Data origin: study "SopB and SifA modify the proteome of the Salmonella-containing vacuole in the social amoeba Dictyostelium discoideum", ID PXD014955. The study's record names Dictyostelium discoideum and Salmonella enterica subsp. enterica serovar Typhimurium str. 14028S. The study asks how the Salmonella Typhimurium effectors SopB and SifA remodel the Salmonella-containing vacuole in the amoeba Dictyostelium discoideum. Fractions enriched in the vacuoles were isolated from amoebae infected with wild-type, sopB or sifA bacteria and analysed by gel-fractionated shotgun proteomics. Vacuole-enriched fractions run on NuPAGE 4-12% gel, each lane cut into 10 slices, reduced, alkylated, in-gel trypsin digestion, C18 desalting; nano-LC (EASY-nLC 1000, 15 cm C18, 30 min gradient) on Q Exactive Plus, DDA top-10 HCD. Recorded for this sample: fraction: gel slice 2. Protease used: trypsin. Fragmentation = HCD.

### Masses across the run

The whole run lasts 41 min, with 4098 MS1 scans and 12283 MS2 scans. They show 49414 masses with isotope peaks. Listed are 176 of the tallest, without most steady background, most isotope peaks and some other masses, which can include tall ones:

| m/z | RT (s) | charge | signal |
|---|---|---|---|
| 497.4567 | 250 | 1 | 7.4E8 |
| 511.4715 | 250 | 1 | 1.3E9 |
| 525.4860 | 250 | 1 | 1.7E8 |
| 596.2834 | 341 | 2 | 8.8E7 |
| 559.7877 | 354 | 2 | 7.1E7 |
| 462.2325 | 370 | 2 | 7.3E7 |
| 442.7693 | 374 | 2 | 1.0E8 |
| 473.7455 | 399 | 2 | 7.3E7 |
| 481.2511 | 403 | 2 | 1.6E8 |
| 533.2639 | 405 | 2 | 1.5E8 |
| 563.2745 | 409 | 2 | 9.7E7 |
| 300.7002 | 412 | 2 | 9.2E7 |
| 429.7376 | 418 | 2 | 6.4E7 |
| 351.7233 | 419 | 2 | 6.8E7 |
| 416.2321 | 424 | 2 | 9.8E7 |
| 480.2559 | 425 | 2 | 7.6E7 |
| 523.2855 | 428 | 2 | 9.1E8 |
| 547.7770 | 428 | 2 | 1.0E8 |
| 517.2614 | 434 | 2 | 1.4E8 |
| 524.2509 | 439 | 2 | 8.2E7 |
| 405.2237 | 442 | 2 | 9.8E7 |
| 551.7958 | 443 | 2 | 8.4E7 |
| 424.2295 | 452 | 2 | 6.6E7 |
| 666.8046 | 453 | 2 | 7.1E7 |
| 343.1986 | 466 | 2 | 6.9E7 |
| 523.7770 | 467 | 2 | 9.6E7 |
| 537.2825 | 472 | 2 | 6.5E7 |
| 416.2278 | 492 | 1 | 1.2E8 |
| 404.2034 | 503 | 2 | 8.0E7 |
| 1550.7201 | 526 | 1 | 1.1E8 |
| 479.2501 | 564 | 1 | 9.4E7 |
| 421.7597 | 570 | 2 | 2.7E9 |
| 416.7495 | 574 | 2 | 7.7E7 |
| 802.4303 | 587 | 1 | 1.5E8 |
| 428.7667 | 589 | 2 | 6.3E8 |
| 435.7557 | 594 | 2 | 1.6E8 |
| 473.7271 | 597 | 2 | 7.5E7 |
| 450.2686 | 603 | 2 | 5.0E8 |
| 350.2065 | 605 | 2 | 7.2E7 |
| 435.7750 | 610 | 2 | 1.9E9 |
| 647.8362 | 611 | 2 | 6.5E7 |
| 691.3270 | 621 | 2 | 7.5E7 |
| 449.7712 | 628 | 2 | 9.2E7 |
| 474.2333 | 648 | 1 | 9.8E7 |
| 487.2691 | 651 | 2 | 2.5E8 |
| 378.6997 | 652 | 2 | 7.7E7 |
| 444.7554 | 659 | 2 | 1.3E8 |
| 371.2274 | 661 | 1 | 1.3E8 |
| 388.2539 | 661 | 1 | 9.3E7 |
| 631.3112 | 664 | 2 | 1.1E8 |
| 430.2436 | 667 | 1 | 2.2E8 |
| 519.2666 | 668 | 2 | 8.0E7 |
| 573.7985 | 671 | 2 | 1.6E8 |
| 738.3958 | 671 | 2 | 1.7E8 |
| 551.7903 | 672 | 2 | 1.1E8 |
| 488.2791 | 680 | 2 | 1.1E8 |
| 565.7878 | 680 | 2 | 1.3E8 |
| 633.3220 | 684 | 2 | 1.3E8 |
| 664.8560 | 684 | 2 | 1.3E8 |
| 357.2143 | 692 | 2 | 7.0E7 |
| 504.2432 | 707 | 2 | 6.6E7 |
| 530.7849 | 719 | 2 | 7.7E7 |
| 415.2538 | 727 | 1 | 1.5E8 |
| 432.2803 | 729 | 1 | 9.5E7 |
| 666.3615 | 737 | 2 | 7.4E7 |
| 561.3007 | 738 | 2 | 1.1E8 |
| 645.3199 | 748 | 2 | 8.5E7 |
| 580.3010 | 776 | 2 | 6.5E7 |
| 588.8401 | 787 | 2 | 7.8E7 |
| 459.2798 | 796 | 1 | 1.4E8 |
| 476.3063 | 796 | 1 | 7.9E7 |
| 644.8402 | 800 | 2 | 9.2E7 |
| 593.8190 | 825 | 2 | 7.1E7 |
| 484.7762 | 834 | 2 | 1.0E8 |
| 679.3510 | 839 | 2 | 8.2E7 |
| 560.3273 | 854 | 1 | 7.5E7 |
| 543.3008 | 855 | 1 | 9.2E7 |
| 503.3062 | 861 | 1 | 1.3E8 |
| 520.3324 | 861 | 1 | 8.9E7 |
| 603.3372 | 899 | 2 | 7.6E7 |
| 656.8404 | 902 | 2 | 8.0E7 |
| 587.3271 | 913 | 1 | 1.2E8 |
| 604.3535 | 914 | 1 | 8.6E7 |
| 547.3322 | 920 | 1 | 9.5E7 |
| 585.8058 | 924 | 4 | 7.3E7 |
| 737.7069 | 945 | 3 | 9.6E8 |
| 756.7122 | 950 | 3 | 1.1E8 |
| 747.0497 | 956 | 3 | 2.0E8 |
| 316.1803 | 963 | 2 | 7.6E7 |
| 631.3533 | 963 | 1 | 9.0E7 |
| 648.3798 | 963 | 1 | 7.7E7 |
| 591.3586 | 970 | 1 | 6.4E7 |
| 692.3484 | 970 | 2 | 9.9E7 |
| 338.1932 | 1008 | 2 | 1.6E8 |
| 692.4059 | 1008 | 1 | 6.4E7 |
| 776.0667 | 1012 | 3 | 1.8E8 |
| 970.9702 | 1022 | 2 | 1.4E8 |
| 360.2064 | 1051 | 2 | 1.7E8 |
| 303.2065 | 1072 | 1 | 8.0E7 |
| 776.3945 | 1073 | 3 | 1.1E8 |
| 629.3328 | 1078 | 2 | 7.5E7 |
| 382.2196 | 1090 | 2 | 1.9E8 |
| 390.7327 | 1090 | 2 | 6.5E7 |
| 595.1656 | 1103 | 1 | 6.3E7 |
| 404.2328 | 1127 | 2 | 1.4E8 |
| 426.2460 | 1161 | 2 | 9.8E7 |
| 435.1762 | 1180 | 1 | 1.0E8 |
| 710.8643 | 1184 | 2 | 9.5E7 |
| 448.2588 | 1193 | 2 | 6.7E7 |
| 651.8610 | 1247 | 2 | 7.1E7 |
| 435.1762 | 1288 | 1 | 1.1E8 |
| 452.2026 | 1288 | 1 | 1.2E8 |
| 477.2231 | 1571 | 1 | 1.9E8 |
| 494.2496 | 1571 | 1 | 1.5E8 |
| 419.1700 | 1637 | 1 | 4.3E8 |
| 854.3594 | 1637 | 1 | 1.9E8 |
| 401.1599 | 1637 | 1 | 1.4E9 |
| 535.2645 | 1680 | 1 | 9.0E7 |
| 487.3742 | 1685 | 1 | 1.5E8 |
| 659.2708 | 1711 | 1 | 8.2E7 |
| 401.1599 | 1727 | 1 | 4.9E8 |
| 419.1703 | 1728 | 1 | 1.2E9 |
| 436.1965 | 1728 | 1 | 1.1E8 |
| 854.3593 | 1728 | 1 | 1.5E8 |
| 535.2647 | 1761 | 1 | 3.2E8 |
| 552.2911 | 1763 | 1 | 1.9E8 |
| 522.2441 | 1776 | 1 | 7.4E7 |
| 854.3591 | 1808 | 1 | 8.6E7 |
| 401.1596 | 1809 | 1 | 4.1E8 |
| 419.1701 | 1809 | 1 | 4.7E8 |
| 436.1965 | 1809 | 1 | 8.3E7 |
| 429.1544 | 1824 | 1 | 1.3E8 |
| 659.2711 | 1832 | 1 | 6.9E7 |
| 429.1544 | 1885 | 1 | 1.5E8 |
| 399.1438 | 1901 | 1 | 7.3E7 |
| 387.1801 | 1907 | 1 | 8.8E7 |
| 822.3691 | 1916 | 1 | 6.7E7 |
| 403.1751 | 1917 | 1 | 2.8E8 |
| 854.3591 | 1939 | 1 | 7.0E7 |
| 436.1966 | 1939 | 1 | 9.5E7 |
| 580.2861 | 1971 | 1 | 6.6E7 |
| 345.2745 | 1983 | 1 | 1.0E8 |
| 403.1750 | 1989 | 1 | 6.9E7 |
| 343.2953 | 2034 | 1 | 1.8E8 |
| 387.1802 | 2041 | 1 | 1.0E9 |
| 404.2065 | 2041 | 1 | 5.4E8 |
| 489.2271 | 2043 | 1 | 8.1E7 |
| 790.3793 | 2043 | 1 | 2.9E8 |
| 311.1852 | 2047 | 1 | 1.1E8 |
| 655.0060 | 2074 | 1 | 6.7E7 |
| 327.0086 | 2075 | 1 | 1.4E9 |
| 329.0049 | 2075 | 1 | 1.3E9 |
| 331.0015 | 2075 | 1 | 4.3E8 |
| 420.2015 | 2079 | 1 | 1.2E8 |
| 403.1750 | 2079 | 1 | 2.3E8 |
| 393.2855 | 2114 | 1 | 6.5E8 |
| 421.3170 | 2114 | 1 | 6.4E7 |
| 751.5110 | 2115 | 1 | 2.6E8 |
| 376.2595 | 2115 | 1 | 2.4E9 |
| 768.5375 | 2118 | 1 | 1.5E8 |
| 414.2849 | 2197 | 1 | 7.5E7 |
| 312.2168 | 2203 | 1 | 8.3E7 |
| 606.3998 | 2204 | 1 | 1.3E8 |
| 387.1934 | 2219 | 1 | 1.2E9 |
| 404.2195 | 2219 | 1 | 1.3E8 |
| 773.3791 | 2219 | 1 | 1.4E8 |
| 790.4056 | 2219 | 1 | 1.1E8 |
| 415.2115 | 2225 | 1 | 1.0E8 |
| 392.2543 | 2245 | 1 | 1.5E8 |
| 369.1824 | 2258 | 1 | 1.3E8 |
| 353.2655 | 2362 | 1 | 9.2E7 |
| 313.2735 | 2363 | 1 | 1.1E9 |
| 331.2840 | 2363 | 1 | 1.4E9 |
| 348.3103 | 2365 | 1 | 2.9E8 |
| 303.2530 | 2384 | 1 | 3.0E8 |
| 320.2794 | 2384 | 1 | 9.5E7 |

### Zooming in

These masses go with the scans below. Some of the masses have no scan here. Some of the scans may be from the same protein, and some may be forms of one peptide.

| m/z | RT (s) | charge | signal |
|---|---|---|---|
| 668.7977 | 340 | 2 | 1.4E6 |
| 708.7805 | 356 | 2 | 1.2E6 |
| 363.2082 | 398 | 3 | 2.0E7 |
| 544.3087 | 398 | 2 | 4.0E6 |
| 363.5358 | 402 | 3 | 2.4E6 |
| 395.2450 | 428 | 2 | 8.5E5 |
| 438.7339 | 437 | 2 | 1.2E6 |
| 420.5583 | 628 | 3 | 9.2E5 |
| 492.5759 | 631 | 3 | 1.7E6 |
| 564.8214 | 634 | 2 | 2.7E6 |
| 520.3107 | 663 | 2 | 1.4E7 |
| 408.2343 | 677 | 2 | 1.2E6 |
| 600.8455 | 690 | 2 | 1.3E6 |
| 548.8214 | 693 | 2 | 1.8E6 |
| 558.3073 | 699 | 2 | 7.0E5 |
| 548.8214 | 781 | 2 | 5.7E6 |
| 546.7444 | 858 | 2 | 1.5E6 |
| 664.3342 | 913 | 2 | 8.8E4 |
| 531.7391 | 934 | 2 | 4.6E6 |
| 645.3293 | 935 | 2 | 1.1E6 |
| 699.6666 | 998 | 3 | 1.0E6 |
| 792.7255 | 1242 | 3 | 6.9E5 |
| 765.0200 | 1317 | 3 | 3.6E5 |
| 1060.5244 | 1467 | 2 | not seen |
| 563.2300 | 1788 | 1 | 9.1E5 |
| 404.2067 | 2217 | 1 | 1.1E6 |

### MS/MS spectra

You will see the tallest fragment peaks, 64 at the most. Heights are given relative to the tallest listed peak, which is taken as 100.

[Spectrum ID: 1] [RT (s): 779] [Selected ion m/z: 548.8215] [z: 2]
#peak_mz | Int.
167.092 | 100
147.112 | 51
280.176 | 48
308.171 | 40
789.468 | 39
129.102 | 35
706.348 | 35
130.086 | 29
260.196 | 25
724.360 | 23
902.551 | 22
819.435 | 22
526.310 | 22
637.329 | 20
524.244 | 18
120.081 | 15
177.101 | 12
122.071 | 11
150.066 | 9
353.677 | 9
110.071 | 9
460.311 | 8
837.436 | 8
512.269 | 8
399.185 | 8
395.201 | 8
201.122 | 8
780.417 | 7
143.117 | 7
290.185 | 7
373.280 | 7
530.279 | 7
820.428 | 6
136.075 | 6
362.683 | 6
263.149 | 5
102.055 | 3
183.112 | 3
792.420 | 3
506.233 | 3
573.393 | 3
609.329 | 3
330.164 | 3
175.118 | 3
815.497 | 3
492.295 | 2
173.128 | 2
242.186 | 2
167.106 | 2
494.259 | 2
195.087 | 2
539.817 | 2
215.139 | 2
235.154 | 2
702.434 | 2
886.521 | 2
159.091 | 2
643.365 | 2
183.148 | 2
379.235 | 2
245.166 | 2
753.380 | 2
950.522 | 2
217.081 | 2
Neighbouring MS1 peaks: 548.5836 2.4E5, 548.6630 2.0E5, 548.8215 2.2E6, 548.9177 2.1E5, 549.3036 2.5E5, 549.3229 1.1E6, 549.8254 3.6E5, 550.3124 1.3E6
Assignment: H[+57.0215]LSEISLLK (prob. 50%); or [+57.0215]-HLSEISLLK (prob. 35%)
Positional isomers that this scan does not fully resolve.
What each peak is for the leading candidate: 102.055 = imm(E), 110.071 = imm(H), 129.102 = y1-H2O+, 130.086 = y1-NH3+, 147.112 = y1+, 167.092 = a1+, 173.128 = int LS-CO, 183.112 = int LS-H2O, 201.122 = int LS, 217.081 = int SE, 242.186 = y2-H2O+, 260.196 = y2+, 280.176 = a2+, 308.171 = b2+, 330.164 = int LSE, 353.677 = b6-H2O++, 362.683 = b6++, 373.280 = y3+, 395.201 = b3+, 460.311 = y4+, 506.233 = b4-H2O+, 524.244 = b4+, 539.817 = p-H2O++, 573.393 = y5+, 609.329 = a5+, 637.329 = b5+, 702.434 = y6+, 706.348 = b6-H2O+, 724.360 = b6+, 789.468 = y7+, 819.435 = b7-H2O+, 837.436 = b7+, 902.551 = y8+, 950.522 = b8+

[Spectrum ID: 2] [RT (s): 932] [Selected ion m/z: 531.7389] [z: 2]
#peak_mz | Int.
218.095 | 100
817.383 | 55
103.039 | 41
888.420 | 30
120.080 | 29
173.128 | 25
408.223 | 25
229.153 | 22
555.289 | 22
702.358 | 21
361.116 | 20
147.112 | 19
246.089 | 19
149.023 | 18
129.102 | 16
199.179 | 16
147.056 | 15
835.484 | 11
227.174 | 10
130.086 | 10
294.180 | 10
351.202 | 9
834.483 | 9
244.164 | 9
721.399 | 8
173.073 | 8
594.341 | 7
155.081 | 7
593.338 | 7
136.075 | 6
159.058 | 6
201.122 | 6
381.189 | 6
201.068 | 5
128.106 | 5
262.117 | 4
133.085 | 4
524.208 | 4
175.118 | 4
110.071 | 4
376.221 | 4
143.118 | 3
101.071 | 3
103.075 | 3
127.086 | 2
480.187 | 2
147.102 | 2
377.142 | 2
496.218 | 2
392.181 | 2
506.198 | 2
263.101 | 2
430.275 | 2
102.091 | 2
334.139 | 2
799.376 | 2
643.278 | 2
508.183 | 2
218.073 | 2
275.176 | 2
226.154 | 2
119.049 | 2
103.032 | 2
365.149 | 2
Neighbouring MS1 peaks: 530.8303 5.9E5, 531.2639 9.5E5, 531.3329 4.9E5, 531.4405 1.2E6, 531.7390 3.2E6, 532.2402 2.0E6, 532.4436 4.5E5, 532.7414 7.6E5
Assignment: [+43.0058]-MADFFGGFK (prob. 80%)
What each peak is: 120.080 = imm(F), 129.102 = y1-H2O+, 130.086 = y1-NH3+, 147.056 = a1+, 147.112 = y1+, 218.095 = a2+, 246.089 = b2+, 262.117 = int FGG, 263.101 = int DF, 294.180 = y2+, 334.139 = int ADF, 351.202 = y3+, 361.116 = b3+, 408.223 = y4+, 480.187 = a4+, 508.183 = b4+, 555.289 = y5+, 702.358 = y6+, 799.376 = y7-H2O+, 817.383 = y7+, 888.420 = y8+

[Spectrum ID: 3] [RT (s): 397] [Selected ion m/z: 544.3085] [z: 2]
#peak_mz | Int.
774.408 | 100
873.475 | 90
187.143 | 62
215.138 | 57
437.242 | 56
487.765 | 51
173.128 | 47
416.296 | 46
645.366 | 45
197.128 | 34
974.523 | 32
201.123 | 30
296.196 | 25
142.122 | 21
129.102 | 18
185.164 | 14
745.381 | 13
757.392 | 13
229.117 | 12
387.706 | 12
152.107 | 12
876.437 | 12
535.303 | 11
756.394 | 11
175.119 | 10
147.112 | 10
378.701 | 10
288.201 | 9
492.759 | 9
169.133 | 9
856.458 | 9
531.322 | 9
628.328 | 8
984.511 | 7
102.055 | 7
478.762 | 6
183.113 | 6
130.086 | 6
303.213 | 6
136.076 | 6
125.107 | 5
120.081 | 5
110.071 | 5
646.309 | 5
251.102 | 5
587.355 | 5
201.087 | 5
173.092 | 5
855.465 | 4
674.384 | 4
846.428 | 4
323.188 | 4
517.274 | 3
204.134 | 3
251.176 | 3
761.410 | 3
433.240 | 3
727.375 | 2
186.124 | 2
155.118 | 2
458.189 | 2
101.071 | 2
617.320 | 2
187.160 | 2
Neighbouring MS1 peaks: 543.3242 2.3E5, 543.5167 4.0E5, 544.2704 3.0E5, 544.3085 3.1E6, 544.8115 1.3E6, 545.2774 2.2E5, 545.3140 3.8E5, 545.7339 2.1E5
Assignment: LTVENDLRK (prob. 99%)
What each peak is: 102.055 = imm(E), 129.102 = y1-H2O+, 130.086 = y1-NH3+, 147.112 = y1+, 173.128 = int TV-CO, 183.113 = int TV-H2O, 187.143 = a2+, 197.128 = b2-H2O+, 201.123 = int TV, 215.138 = b2+, 229.117 = int VE, 296.196 = b3-H2O+, 303.213 = y2+, 323.188 = y5++, 378.701 = y6-H2O++, 387.706 = y6++, 416.296 = y3+, 437.242 = y7++, 458.189 = int VEND, 478.762 = y8-H2O++, 487.765 = y8++, 531.322 = y4+, 535.303 = p-H2O++, 645.366 = y5+, 756.394 = y6-H2O+, 774.408 = y6+, 855.465 = y7-H2O+, 873.475 = y7+, 974.523 = y8+

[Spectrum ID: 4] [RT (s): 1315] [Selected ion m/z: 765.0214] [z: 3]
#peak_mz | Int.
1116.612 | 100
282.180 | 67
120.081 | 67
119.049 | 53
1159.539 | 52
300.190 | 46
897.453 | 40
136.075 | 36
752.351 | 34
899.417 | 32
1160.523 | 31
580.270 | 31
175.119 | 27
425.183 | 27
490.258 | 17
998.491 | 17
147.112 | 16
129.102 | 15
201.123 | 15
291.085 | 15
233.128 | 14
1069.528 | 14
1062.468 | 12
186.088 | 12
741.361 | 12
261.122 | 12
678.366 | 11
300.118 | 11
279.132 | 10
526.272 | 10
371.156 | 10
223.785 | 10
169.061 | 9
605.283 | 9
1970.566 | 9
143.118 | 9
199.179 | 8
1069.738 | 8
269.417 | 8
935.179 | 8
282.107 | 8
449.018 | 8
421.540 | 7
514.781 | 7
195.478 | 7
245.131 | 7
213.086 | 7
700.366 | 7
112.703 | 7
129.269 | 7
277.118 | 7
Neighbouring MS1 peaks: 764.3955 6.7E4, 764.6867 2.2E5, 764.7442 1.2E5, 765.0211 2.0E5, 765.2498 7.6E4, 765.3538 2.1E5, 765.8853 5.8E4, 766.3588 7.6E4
Assignment: ANEFSTLPDSAPYFFDSIDR with an M+1 precursor (prob. 90%)
What each peak is: 120.081 = imm(F), 136.075 = imm(Y), 169.061 = b2-NH3+, 175.119 = y1+, 186.088 = b2+, 282.107 = int PDS-H2O, 300.118 = int PDS, 371.156 = int PDSA, 490.258 = y4+, 580.270 = y9++, 605.283 = y5+, 752.351 = y6+, 899.417 = y7+, 1062.468 = b10+, 1159.539 = y9+

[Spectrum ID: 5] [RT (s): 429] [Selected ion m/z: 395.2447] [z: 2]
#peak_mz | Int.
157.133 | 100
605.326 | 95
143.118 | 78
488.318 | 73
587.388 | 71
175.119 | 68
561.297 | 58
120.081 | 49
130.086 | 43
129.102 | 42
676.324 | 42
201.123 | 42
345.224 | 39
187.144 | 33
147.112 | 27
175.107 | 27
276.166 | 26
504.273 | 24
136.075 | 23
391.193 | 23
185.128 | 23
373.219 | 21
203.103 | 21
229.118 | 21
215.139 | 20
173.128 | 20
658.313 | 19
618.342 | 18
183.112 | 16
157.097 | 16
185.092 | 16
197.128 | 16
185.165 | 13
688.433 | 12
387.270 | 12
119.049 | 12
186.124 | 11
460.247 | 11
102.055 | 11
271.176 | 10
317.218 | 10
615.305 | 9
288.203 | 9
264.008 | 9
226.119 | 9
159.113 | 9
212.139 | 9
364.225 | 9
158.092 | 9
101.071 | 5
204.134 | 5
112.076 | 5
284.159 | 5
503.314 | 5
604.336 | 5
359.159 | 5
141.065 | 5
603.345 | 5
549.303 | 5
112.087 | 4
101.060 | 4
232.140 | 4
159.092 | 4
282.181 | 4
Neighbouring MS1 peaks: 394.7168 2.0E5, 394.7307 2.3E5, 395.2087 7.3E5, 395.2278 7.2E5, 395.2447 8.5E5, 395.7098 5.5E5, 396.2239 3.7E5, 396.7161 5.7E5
Assignment: TTVTVLR (prob. 99%)
What each peak is: 112.087 = imm(R-NH3), 158.092 = y1-NH3+, 175.107 = a2+, 175.119 = y1+, 185.092 = b2-H2O+, 203.103 = b2+, 271.176 = y2-NH3+, 284.159 = b3-H2O+, 288.203 = y2+, 387.270 = y3+, 488.318 = y4+, 587.388 = y5+, 688.433 = y6+

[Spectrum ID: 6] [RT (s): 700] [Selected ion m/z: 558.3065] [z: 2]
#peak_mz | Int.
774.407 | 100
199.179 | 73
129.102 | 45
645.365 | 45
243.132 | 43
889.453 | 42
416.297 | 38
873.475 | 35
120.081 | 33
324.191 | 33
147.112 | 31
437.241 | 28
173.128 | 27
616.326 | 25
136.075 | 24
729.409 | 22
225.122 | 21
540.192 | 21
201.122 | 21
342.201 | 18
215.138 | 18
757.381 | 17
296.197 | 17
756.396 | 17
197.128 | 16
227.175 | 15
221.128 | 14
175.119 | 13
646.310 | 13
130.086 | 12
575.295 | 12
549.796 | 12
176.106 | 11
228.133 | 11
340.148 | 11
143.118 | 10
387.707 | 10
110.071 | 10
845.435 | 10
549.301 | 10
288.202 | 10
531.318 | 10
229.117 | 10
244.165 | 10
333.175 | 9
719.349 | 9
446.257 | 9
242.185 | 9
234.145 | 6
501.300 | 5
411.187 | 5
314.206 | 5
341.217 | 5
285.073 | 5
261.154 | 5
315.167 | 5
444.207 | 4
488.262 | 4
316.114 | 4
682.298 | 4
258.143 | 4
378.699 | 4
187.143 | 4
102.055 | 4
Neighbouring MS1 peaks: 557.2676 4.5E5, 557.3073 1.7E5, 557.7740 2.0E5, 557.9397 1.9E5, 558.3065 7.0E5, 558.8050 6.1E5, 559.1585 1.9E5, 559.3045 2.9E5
Relative to scan 3, this peptide measures about 28.00 Da heavier. Recurring here: scan 3's y1+, y3+, y4+, y5+, y6+, y6++, y7+ and y7++. Moved by the same mass: scan 3's b2+ to 243.132.
Assignment: [+27.9949]-LTVENDLRK (prob. 85%); or LT[+27.9949]VENDLRK (prob. 5%)
Positional isomers that this scan does not fully resolve.
What each peak is for the leading candidate: 102.055 = imm(E), 129.102 = y1-H2O+, 130.086 = y1-NH3+, 147.112 = y1+, 173.128 = int TV-CO, 201.122 = int TV, 215.138 = a2+, 225.122 = b2-H2O+, 229.117 = int VE, 243.132 = b2+, 314.206 = a3+, 324.191 = b3-H2O+, 342.201 = b3+, 378.699 = y6-H2O++, 387.707 = y6++, 416.297 = y3+, 437.241 = y7++, 444.207 = int TVEN, 531.318 = y4+, 549.301 = p-H2O++, 549.796 = p-NH3++, 645.365 = y5+, 682.298 = b6-H2O+, 756.396 = y6-H2O+, 757.381 = y6-NH3+, 774.407 = y6+, 873.475 = y7+

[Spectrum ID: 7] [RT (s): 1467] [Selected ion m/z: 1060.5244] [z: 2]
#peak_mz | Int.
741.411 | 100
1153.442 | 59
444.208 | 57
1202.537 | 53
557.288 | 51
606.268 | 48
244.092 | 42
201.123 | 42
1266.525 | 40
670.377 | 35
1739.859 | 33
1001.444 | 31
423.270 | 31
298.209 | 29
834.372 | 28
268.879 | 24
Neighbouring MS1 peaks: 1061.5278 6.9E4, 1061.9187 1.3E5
Assignment: SLQDIIAILGM[+15.9949]DDLSEDQK (prob. 90%)
What each peak is: 201.123 = b2+, 244.092 = int QD, 298.209 = int IIA, 444.208 = b4+, 557.288 = b5+, 606.268 = y5+, 670.377 = b6+, 741.411 = b7+, 834.372 = y7+

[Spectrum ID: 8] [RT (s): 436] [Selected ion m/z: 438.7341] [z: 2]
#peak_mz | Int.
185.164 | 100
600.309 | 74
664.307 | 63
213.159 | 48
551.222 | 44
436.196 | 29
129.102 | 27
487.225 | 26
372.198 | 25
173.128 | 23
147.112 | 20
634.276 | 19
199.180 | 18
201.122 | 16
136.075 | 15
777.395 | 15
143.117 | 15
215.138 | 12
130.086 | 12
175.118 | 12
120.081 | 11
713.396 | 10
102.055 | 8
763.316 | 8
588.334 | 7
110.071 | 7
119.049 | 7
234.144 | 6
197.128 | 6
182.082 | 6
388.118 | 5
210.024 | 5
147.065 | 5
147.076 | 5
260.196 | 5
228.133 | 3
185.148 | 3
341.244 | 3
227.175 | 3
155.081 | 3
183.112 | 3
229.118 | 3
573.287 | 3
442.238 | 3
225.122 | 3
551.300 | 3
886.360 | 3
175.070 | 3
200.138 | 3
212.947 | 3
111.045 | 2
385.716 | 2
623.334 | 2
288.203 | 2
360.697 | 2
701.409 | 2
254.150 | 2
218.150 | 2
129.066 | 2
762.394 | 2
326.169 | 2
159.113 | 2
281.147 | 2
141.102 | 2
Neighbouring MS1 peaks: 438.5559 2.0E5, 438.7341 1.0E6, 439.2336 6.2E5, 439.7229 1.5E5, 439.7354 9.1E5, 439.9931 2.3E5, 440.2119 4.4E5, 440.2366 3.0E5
Assignment: VLLDGM[+15.9949]GR (prob. 85%)
What each peak is: 175.118 = y1+, 185.164 = a2+, 213.159 = b2+, 372.198 = y4-CH4SO+, 436.196 = y4+, 487.225 = y5-CH4SO+, 551.222 = y5+, 600.309 = y6-CH4SO+, 664.307 = y6+, 713.396 = y7-CH4SO+, 777.395 = y7+

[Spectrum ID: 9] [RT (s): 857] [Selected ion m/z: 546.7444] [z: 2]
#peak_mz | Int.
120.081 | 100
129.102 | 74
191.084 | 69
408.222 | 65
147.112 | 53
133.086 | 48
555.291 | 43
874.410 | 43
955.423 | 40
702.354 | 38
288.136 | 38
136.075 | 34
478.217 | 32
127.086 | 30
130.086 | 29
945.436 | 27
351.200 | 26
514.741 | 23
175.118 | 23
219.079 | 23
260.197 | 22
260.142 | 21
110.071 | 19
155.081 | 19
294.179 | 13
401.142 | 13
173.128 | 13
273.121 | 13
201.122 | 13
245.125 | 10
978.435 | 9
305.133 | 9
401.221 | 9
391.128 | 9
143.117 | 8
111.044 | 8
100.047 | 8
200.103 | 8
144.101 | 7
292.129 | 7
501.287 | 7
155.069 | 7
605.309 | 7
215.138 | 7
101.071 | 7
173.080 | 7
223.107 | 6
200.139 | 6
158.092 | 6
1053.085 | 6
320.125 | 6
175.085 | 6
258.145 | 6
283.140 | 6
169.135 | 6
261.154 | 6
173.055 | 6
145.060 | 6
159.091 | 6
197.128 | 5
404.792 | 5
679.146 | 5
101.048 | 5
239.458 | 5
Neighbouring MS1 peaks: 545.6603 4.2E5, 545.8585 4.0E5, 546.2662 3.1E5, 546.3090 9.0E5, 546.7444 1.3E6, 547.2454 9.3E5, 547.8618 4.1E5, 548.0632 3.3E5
Assignment: M[+15.9949]AD[+57.0215]FFGGFK (prob. 90%)
What each peak is: 120.081 = imm(F), 129.102 = y1-H2O+, 130.086 = y1-NH3+, 147.112 = y1+, 155.081 = b2-CH4SO+, 191.084 = a2+, 219.079 = b2+, 292.129 = int D[+57.0215]F-CO, 294.179 = y2+, 320.125 = int D[+57.0215]F, 351.200 = y3+, 391.128 = b3+, 408.222 = y4+, 514.741 = p-CH4SO++, 555.291 = y5+, 702.354 = y6+, 874.410 = y7+, 945.436 = y8+

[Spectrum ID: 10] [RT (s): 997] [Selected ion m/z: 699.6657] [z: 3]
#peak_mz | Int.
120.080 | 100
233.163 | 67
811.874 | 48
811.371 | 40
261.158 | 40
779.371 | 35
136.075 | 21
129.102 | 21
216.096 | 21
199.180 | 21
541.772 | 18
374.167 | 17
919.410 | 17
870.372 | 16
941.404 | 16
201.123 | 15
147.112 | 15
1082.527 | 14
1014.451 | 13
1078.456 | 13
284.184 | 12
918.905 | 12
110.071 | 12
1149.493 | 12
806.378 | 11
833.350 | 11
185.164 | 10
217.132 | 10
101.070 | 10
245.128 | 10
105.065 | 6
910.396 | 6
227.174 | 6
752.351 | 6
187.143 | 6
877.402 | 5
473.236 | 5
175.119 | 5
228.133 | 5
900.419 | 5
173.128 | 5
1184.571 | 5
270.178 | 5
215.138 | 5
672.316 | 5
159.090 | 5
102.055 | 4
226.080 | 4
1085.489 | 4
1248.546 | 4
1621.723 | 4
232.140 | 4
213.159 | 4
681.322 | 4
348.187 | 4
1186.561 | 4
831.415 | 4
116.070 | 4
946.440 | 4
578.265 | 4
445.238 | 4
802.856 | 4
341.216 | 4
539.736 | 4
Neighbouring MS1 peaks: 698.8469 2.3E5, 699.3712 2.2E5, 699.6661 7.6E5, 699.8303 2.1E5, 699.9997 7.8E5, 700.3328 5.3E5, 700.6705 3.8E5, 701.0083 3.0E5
Assignment: FLSQPFEVAHAFTNM[+15.9949]EGR (prob. 99%)
What each peak is: 101.070 = imm(Q), 102.055 = imm(E), 110.071 = imm(H), 120.080 = imm(F), 173.128 = int LS-CO, 175.119 = y1+, 201.123 = int LS, 216.096 = int SQ, 217.132 = int PF-CO, 232.140 = y2+, 233.163 = a2+, 245.128 = int PF, 261.158 = b2+, 348.187 = b3+, 374.167 = int PFE, 473.236 = int PFEV, 539.736 = y9++, 779.371 = y14-CH4SO++, 802.856 = y14-NH3++, 811.371 = y14++, 811.874 = y14++ M+1, 831.415 = b7-H2O+, 870.372 = y7+, 877.402 = y8-CH4SO+, 910.396 = y16-NH3++, 918.905 = y16++, 919.410 = y16++ M+1, 941.404 = y8+, 1078.456 = y9+, 1149.493 = y10+, 1184.571 = y11-CH4SO+, 1248.546 = y11+, 1621.723 = y14+

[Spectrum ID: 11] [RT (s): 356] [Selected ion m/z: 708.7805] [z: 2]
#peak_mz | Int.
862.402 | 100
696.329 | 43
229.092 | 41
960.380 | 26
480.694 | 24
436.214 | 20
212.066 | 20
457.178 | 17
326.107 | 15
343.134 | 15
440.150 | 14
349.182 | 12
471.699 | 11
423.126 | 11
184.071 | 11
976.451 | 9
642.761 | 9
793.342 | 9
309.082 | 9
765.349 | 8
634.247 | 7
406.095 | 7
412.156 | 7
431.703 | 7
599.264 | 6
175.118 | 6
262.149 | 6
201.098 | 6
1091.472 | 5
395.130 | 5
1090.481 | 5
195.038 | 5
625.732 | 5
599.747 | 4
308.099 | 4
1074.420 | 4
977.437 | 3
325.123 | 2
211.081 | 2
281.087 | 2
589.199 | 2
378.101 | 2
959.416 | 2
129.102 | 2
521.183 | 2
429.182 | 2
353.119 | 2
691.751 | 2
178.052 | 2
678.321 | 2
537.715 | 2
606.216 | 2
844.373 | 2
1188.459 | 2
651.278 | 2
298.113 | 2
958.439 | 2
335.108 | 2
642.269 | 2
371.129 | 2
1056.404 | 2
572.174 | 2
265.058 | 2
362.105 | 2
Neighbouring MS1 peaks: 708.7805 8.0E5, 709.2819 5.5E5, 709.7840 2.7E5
Assignment: NNNNPS[+79.9663]PYSSSR (prob. 99%)
What each peak is: 175.118 = y1+, 201.098 = a2+, 211.081 = b2-H2O+, 212.066 = b2-NH3+, 229.092 = b2+, 262.149 = y2+, 265.058 = int PS[+79.9663], 325.123 = b3-H2O+, 326.107 = b3-NH3+, 343.134 = b3+, 349.182 = y3+, 429.182 = a4+, 431.703 = y8-H3PO4++, 436.214 = y4+, 440.150 = b4-NH3+, 457.178 = b4+, 480.694 = y8++, 537.715 = y9++, 678.321 = y6-H2O+, 696.329 = y6+, 765.349 = y7-H3PO4+, 862.402 = y8-H3PO4+, 960.380 = y8+, 976.451 = y9-H3PO4+, 1056.404 = y9-H2O+, 1074.420 = y9+, 1090.481 = y10-H3PO4+, 1188.459 = y10+

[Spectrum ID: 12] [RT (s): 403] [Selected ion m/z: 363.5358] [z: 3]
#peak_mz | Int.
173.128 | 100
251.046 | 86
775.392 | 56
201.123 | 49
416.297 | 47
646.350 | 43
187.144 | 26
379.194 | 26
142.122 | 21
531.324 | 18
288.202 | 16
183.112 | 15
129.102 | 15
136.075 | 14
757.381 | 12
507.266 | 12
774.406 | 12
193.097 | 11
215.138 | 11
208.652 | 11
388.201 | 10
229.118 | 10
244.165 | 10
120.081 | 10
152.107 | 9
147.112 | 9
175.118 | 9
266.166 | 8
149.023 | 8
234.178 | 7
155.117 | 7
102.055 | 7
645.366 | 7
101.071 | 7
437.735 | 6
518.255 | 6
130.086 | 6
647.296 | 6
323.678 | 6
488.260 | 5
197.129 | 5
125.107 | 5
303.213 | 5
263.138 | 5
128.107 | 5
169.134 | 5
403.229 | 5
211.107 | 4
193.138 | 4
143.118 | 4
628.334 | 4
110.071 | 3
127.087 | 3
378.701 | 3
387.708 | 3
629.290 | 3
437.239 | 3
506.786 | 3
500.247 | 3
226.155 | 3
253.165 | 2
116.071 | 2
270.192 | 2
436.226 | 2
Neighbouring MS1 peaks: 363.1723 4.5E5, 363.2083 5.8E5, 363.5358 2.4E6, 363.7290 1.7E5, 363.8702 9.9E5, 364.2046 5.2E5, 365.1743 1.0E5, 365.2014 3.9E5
Relative to scan 3, the neutral mass is about 0.98 Da heavier. The peaks in common include that scan's b2+, y1+, y2+, y3+ and y4+. Moved by the same mass, divided by the ion's charge: that scan's y5+ to 646.350, y5++ to 323.678, y6+ to 775.392, y6++ to 388.201, y7++ to 437.735.
Assignment: LTVEN[+0.9840]DLRK (prob. 99%)
What each peak is: 102.055 = imm(E), 129.102 = y1-H2O+, 130.086 = y1-NH3+, 147.112 = y1+, 187.144 = a2+, 197.129 = b2-H2O+, 208.652 = y3++, 215.138 = b2+, 266.166 = y4++, 303.213 = y2+, 323.678 = y5++, 379.194 = y6-H2O++, 388.201 = y6++, 416.297 = y3+, 437.735 = y7++, 488.260 = y8++, 500.247 = int N[+0.9840]DLR, 531.324 = y4+, 628.334 = y5-H2O+, 646.350 = y5+, 757.381 = y6-H2O+, 775.392 = y6+

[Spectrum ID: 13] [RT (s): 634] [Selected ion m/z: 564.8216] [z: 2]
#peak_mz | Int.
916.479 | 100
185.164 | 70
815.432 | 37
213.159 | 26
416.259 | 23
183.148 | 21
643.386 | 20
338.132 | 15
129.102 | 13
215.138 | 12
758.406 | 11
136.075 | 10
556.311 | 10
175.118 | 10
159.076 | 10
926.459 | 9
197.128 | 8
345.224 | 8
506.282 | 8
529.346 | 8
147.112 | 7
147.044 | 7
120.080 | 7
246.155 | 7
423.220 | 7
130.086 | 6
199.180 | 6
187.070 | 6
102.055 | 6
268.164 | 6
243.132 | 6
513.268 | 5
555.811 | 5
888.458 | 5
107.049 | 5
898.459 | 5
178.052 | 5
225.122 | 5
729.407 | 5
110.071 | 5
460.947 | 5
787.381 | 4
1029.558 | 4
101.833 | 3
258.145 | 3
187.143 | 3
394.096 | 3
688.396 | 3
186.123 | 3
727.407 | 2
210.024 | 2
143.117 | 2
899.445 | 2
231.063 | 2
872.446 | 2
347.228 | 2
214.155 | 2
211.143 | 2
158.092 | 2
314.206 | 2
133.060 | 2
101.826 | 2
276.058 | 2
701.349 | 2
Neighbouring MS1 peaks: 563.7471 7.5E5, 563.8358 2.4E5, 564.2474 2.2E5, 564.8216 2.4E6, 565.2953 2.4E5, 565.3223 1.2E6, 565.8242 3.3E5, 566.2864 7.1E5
Assignment: VLTGDNLAVAR (prob. 99%)
What each peak is: 158.092 = y1-NH3+, 159.076 = int TG, 175.118 = y1+, 185.164 = a2+, 187.143 = int LT-CO, 197.128 = int LT-H2O, 213.159 = b2+, 215.138 = int LT, 246.155 = y2+, 314.206 = b3+, 345.224 = y3+, 416.259 = y4+, 506.282 = y10-H2O++, 529.346 = y5+, 555.811 = p-H2O++, 556.311 = p-NH3++, 643.386 = y6+, 758.406 = y7+, 815.432 = y8+, 916.479 = y9+, 1029.558 = y10+

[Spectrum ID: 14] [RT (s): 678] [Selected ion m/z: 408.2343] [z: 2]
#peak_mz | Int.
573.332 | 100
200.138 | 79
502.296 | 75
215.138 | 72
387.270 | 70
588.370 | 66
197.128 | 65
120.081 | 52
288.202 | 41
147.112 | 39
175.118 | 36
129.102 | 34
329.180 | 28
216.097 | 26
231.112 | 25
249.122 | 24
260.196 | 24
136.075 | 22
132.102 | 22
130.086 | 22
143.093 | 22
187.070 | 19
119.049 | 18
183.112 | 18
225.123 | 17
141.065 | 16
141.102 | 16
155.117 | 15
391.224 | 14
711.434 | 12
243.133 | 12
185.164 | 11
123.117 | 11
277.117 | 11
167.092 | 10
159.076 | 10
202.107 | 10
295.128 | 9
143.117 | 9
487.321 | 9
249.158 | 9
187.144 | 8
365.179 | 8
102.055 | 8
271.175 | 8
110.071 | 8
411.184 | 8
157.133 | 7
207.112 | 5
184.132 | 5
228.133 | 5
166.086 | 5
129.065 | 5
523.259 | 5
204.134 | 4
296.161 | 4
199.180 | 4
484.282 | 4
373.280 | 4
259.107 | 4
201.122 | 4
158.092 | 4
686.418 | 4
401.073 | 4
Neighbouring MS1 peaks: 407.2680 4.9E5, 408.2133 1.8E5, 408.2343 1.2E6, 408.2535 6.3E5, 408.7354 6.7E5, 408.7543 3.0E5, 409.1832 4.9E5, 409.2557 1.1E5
Assignment: ELADVLR (prob. 99%)
What each peak is: 102.055 = a1+, 158.092 = y1-NH3+, 175.118 = y1+, 215.138 = a2+, 225.123 = b2-H2O+, 243.133 = b2+, 271.175 = y2-NH3+, 288.202 = y2+, 296.161 = b3-H2O+, 387.270 = y3+, 411.184 = b4-H2O+, 484.282 = y4-H2O+, 502.296 = y4+, 573.332 = y5+, 686.418 = y6+

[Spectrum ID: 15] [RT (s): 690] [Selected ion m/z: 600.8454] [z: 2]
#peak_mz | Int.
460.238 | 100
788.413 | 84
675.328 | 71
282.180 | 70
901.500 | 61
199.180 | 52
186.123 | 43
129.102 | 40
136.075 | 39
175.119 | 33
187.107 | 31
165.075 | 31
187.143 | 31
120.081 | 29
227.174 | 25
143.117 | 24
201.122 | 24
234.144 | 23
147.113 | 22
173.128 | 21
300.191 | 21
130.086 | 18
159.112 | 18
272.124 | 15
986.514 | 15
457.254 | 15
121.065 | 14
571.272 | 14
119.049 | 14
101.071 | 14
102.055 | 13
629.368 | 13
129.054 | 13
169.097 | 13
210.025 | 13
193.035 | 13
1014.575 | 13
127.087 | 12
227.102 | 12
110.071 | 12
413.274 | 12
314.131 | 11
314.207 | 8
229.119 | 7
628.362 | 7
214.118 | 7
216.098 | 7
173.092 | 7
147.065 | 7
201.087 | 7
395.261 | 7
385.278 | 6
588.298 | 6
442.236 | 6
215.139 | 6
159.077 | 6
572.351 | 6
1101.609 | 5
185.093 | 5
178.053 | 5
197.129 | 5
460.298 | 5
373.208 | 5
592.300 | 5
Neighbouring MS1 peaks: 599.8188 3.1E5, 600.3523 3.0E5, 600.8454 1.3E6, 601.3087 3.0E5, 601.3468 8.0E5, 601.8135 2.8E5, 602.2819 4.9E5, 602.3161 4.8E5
Assignment: VSIILSQPESK (prob. 99%)
What each peak is: 101.071 = imm(Q), 102.055 = imm(E), 129.102 = y1-H2O+, 130.086 = y1-NH3+, 147.113 = y1+, 159.112 = a2+, 169.097 = b2-H2O+, 173.128 = int SI-CO, 187.107 = b2+, 199.180 = int II-CO, 201.122 = int SI, 216.098 = int SQ, 227.102 = int PE, 227.174 = int II, 234.144 = y2+, 282.180 = b3-H2O+, 300.191 = b3+, 314.131 = int PES, 314.207 = int SII, 385.278 = a4+, 395.261 = b4-H2O+, 413.274 = b4+, 460.238 = y4+, 571.272 = y5-NH3+, 588.298 = y5+, 675.328 = y6+, 788.413 = y7+, 901.500 = y8+, 1014.575 = y9+, 1101.609 = y10+

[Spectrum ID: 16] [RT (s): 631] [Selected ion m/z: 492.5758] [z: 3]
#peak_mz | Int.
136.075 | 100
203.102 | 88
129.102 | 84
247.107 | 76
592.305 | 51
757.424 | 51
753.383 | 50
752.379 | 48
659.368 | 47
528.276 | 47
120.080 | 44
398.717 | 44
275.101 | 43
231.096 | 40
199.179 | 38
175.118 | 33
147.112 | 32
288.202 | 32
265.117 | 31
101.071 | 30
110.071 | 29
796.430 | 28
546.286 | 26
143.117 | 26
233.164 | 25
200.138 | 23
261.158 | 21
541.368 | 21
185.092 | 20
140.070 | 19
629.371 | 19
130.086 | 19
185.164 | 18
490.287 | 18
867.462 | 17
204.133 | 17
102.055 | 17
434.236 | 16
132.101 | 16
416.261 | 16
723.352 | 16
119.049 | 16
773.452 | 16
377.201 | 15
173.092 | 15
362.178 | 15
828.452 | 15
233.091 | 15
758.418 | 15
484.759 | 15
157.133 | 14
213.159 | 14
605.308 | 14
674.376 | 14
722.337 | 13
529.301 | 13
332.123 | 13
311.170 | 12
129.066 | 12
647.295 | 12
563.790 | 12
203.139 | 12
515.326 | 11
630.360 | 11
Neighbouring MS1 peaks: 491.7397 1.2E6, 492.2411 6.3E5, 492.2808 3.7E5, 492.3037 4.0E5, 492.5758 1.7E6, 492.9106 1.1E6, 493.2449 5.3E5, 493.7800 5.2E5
Assignment: EYGASTAHLEELR (prob. 99%)
What each peak is: 102.055 = a1+, 110.071 = imm(H), 136.075 = imm(Y), 175.118 = y1+, 265.117 = a2+, 275.101 = b2-H2O+, 288.202 = y2+, 332.123 = b3-H2O+, 398.717 = y6++, 434.236 = y7++, 484.759 = y8++, 528.276 = y9++, 546.286 = y4+, 563.790 = y10++, 592.305 = y11++, 659.368 = y5+, 796.430 = y6+, 867.462 = y7+

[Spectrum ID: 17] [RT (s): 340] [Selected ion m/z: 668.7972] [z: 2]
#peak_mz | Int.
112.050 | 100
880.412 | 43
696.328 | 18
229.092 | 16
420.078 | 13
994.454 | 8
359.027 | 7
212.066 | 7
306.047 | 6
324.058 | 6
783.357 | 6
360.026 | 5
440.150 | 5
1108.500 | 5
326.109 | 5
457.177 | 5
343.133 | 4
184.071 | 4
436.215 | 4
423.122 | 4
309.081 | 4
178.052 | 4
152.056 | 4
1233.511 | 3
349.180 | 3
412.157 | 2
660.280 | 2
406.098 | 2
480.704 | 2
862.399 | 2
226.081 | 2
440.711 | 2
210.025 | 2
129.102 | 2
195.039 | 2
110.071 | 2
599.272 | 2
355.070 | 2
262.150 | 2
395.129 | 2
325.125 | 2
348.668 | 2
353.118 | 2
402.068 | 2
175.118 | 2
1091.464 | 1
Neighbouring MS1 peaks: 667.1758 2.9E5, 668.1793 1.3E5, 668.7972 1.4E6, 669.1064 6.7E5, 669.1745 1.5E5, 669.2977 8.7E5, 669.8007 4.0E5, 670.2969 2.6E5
Relative to scan 11, this peptide measures about 79.97 Da lighter. The peaks in common include that scan's b2+, b3+, b4+, y1+, y2+, y3+, y4+ and y6+. Shifted by that mass, divided by the ion's charge: that scan's y8+ to 880.412, y8++ to 440.711, y9+ to 994.454, y10+ to 1108.500.
Assignment: NNNNPSPYSSSR (prob. 99%)
What each peak is: 175.118 = y1+, 212.066 = b2-NH3+, 229.092 = b2+, 262.150 = y2+, 325.125 = b3-H2O+, 326.109 = b3-NH3+, 343.133 = b3+, 348.668 = y6++, 349.180 = y3+, 436.215 = y4+, 440.150 = b4-NH3+, 440.711 = y8++, 457.177 = b4+, 599.272 = y5+, 660.280 = p-NH3++, 696.328 = y6+, 783.357 = y7+, 862.399 = y8-H2O+, 880.412 = y8+, 994.454 = y9+, 1091.464 = y10-NH3+, 1108.500 = y10+

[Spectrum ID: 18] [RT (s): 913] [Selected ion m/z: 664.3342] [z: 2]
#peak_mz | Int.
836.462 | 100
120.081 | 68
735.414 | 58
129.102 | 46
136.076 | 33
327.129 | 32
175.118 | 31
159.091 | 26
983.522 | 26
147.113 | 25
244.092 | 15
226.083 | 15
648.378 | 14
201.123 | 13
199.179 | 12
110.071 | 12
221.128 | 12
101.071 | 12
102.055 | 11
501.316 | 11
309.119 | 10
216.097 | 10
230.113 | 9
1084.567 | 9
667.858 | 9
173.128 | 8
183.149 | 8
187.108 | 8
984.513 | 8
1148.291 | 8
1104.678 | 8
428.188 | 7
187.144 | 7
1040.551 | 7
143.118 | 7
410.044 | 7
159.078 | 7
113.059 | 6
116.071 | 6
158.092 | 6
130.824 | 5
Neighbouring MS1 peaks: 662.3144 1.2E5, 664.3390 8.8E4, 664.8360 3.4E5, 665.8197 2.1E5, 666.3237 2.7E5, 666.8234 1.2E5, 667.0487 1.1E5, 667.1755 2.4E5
Assignment: ENTFTSFVQVR (prob. 99%)
What each peak is: 101.071 = imm(Q), 102.055 = a1+, 120.081 = imm(F), 158.092 = y1-NH3+, 175.118 = y1+, 216.097 = a2+, 226.083 = b2-H2O+, 244.092 = b2+, 327.129 = b3-H2O+, 501.316 = y4+, 648.378 = y5+, 735.414 = y6+, 836.462 = y7+, 983.522 = y8+, 1084.567 = y9+

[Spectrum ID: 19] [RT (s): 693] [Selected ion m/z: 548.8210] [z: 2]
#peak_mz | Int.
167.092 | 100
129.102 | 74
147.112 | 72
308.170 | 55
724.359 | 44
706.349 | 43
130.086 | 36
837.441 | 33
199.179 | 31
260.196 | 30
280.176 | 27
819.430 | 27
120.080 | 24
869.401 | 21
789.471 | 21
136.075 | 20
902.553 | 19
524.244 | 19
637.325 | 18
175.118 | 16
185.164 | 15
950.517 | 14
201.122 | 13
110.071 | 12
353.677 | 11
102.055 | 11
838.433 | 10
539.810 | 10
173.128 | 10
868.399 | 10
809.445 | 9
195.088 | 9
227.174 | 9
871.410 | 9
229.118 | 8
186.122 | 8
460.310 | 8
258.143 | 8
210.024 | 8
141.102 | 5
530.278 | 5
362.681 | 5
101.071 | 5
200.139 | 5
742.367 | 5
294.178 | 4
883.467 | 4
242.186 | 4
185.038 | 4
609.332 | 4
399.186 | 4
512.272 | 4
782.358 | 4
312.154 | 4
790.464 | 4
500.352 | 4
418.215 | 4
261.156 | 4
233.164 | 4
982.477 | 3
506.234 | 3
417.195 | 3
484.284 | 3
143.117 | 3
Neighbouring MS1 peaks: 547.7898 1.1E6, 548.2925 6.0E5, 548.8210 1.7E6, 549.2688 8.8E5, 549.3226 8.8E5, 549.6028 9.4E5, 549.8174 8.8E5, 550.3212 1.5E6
Assignment: H[+57.0215]LSEISLLK (prob. 65%); or [+57.0215]-HLSEISLLK (prob. 25%)
Positional isomers that this scan does not fully resolve.
What each peak is for the leading candidate: 102.055 = imm(E), 110.071 = imm(H), 129.102 = y1-H2O+, 130.086 = y1-NH3+, 147.112 = y1+, 167.092 = a1+, 173.128 = int LS-CO, 199.179 = int LL-CO, 201.122 = int LS, 227.174 = int LL, 242.186 = y2-H2O+, 260.196 = y2+, 280.176 = a2+, 308.170 = b2+, 353.677 = b6-H2O++, 362.681 = b6++, 417.195 = int SEIS, 460.310 = y4+, 506.234 = b4-H2O+, 524.244 = b4+, 539.810 = p-H2O++, 609.332 = a5+, 637.325 = b5+, 706.349 = b6-H2O+, 724.359 = b6+, 789.471 = y7+, 809.445 = a7+, 819.430 = b7-H2O+, 837.441 = b7+, 902.553 = y8+, 950.517 = b8+

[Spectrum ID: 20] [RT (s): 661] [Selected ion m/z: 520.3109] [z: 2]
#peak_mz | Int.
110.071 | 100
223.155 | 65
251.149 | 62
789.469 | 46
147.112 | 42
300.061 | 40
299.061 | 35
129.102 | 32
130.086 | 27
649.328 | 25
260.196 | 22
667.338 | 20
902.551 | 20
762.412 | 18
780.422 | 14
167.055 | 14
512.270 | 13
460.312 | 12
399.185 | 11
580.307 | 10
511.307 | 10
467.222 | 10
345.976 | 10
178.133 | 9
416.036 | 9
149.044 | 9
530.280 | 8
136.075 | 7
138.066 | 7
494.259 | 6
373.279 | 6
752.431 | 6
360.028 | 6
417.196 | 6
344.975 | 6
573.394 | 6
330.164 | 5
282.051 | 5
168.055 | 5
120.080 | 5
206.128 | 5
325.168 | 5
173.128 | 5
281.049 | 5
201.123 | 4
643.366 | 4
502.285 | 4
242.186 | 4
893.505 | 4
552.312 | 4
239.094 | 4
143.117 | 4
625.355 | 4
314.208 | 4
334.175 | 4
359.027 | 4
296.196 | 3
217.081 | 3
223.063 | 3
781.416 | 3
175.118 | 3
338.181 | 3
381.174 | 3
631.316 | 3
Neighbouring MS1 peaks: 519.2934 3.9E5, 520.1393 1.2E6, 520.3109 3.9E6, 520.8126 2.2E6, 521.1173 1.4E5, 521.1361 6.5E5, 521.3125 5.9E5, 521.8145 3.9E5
Assignment: HLSEISLLK (prob. 99%)
What each peak is: 110.071 = imm(H), 129.102 = y1-H2O+, 130.086 = y1-NH3+, 147.112 = y1+, 173.128 = int LS-CO, 201.123 = int LS, 217.081 = int SE, 223.155 = a2+, 242.186 = y2-H2O+, 251.149 = b2+, 260.196 = y2+, 296.196 = int ISL-H2O, 314.208 = int ISL, 325.168 = b6-H2O++, 330.164 = int LSE, 334.175 = b6++, 338.181 = b3+, 373.279 = y3+, 417.196 = int SEIS, 460.312 = y4+, 467.222 = b4+, 511.307 = p-H2O++, 552.312 = a5+, 573.394 = y5+, 580.307 = b5+, 649.328 = b6-H2O+, 667.338 = b6+, 752.431 = a7+, 762.412 = b7-H2O+, 780.422 = b7+, 789.469 = y7+, 893.505 = b8+, 902.551 = y8+

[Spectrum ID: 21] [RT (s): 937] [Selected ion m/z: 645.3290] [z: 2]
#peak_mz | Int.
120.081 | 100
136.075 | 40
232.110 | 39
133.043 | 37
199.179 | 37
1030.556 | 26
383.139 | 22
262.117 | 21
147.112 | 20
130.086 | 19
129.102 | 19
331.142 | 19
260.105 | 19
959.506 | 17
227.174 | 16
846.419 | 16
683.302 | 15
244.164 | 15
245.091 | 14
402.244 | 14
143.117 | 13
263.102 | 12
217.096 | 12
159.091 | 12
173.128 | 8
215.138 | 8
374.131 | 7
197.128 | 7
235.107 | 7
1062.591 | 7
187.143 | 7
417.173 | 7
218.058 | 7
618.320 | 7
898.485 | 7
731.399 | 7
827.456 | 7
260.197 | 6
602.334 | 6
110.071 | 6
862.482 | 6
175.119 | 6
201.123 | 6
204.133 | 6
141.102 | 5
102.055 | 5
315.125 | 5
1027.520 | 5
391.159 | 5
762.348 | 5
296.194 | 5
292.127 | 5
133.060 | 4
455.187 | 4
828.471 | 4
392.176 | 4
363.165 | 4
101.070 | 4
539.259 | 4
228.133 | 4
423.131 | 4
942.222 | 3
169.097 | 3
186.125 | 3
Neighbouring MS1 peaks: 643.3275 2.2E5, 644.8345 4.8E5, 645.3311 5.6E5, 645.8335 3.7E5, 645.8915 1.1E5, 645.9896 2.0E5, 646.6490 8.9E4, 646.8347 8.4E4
Assignment: C[+57.0215]VALDITDGLGR (prob. 99%)
What each peak is: 133.043 = a1+, 175.119 = y1+, 228.133 = int GLG, 232.110 = a2+, 260.105 = b2+, 331.142 = b3+, 402.244 = y4+, 618.320 = y6+, 731.399 = y7+, 846.419 = y8+, 959.506 = y9+, 1030.556 = y10+

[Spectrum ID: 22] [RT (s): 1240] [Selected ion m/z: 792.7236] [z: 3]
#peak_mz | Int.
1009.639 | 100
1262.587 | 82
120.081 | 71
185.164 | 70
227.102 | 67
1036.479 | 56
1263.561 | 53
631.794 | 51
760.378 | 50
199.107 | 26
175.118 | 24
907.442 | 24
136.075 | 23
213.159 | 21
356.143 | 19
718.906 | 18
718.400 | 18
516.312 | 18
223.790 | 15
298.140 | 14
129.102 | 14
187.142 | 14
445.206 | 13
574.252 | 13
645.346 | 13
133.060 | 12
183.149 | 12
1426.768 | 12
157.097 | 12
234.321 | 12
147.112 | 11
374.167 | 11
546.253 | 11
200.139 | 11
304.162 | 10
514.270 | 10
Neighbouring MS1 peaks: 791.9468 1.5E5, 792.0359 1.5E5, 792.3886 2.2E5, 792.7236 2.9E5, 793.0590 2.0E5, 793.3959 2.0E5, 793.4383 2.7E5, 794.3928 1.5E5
Assignment: VISGIELENASPEEFDELVER with an M+1 precursor (prob. 75%); or VISGIELEN[+0.9840]ASPEEFDELVER (prob. 15%)
The extra dalton could be deamidation or an isotope peak.
What each peak is for the leading candidate: 120.081 = imm(F), 175.118 = y1+, 185.164 = a2+, 199.107 = int PE-CO, 213.159 = b2+, 227.102 = int PE, 304.162 = y2+, 356.143 = int PEE, 516.312 = y4+, 631.794 = y10++, 645.346 = y5+, 760.378 = y6+, 907.442 = y7+, 1036.479 = y8+, 1262.587 = y10+

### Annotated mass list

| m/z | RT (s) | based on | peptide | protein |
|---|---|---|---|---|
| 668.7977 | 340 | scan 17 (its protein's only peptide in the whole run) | NNNNPSPYSSSR | carA-1 (rests on one peptide) |
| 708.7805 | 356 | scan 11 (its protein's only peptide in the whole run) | NNNNPS[+79.9663]PYSSSR | carA-1 (rests on one peptide) |
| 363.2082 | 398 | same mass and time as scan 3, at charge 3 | LTVENDLRK | mhcA |
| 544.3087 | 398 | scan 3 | LTVENDLRK | mhcA |
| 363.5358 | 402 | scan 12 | LTVEN[+0.9840]DLRK | mhcA |
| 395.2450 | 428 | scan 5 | TTVTVLR | Magnesium-transporting ATPase, P-type 1 (Q55EN7) |
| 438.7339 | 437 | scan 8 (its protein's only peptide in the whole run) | VLLDGM[+15.9949]GR | gpaB (rests on one peptide) |
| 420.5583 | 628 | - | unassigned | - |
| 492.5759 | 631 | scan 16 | EYGASTAHLEELR | atp5f1b |
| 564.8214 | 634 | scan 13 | VLTGDNLAVAR | Magnesium-transporting ATPase, P-type 1 (Q55EN7) |
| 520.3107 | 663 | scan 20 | HLSEISLLK | mhcA |
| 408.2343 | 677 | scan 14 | ELADVLR | Magnesium-transporting ATPase, P-type 1 (Q55EN7) |
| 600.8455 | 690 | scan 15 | VSIILSQPESK | Magnesium-transporting ATPase, P-type 1 (Q55EN7) |
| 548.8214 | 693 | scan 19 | H[+57.0215]LSEISLLK (site uncertain) | mhcA |
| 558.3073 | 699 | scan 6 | [+27.9949]-LTVENDLRK (site uncertain) | mhcA |
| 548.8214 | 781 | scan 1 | H[+57.0215]LSEISLLK (site uncertain) | mhcA |
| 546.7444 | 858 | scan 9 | M[+15.9949]AD[+57.0215]FFGGFK | mhcA |
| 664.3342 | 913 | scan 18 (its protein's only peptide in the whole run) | ENTFTSFVQVR | sac1 (rests on one peptide) |
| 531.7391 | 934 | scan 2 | [+43.0058]-MADFFGGFK (uncertain) | mhcA, if the peptide is right |
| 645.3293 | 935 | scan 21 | C[+57.0215]VALDITDGLGR | atp5f1b |
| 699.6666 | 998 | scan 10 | FLSQPFEVAHAFTNM[+15.9949]EGR | atp5f1b |
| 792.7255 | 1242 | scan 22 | VISGIELENASPEEFDELVER with an M+1 precursor (uncertain) | Magnesium-transporting ATPase, P-type 1 (Q55EN7) |
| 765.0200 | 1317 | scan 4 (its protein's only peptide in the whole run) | ANEFSTLPDSAPYFFDSIDR with an M+1 precursor | gpaB (rests on one peptide) |
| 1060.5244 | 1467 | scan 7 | SLQDIIAILGM[+15.9949]DDLSEDQK | atp5f1b |
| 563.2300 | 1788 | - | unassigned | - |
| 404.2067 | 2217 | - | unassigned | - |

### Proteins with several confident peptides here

- Scans 1, 3, 6, 9, 12, 19 and 20: 3 peptides of Myosin-2 heavy chain (mhcA, P08799). These scans cover residues 2059-2076 and 2107-2115 of its 2116 residues. Scan 2 may belong here too.
- Scans 4 and 8: 2 peptides of Guanine nucleotide-binding protein alpha-2 subunit (gpaB, P16051). These scans cover residues 81-88 and 146-165 of its 357 residues.
- Scans 5, 13, 14, 15 and 22: 5 peptides of Magnesium-transporting ATPase, P-type 1 (DDB_G0268810, Q55EN7). These scans cover residues 182-188, 418-424, 501-511, 622-632 and 645-665 of its 954 residues.
- Scans 7, 10, 16 and 21: 4 peptides of ATP synthase F(1) complex catalytic subunit beta, mitochondrial (atp5f1b, Q55CS9). These scans cover residues 160-171, 483-501, 513-530 and 619-631 of its 651 residues.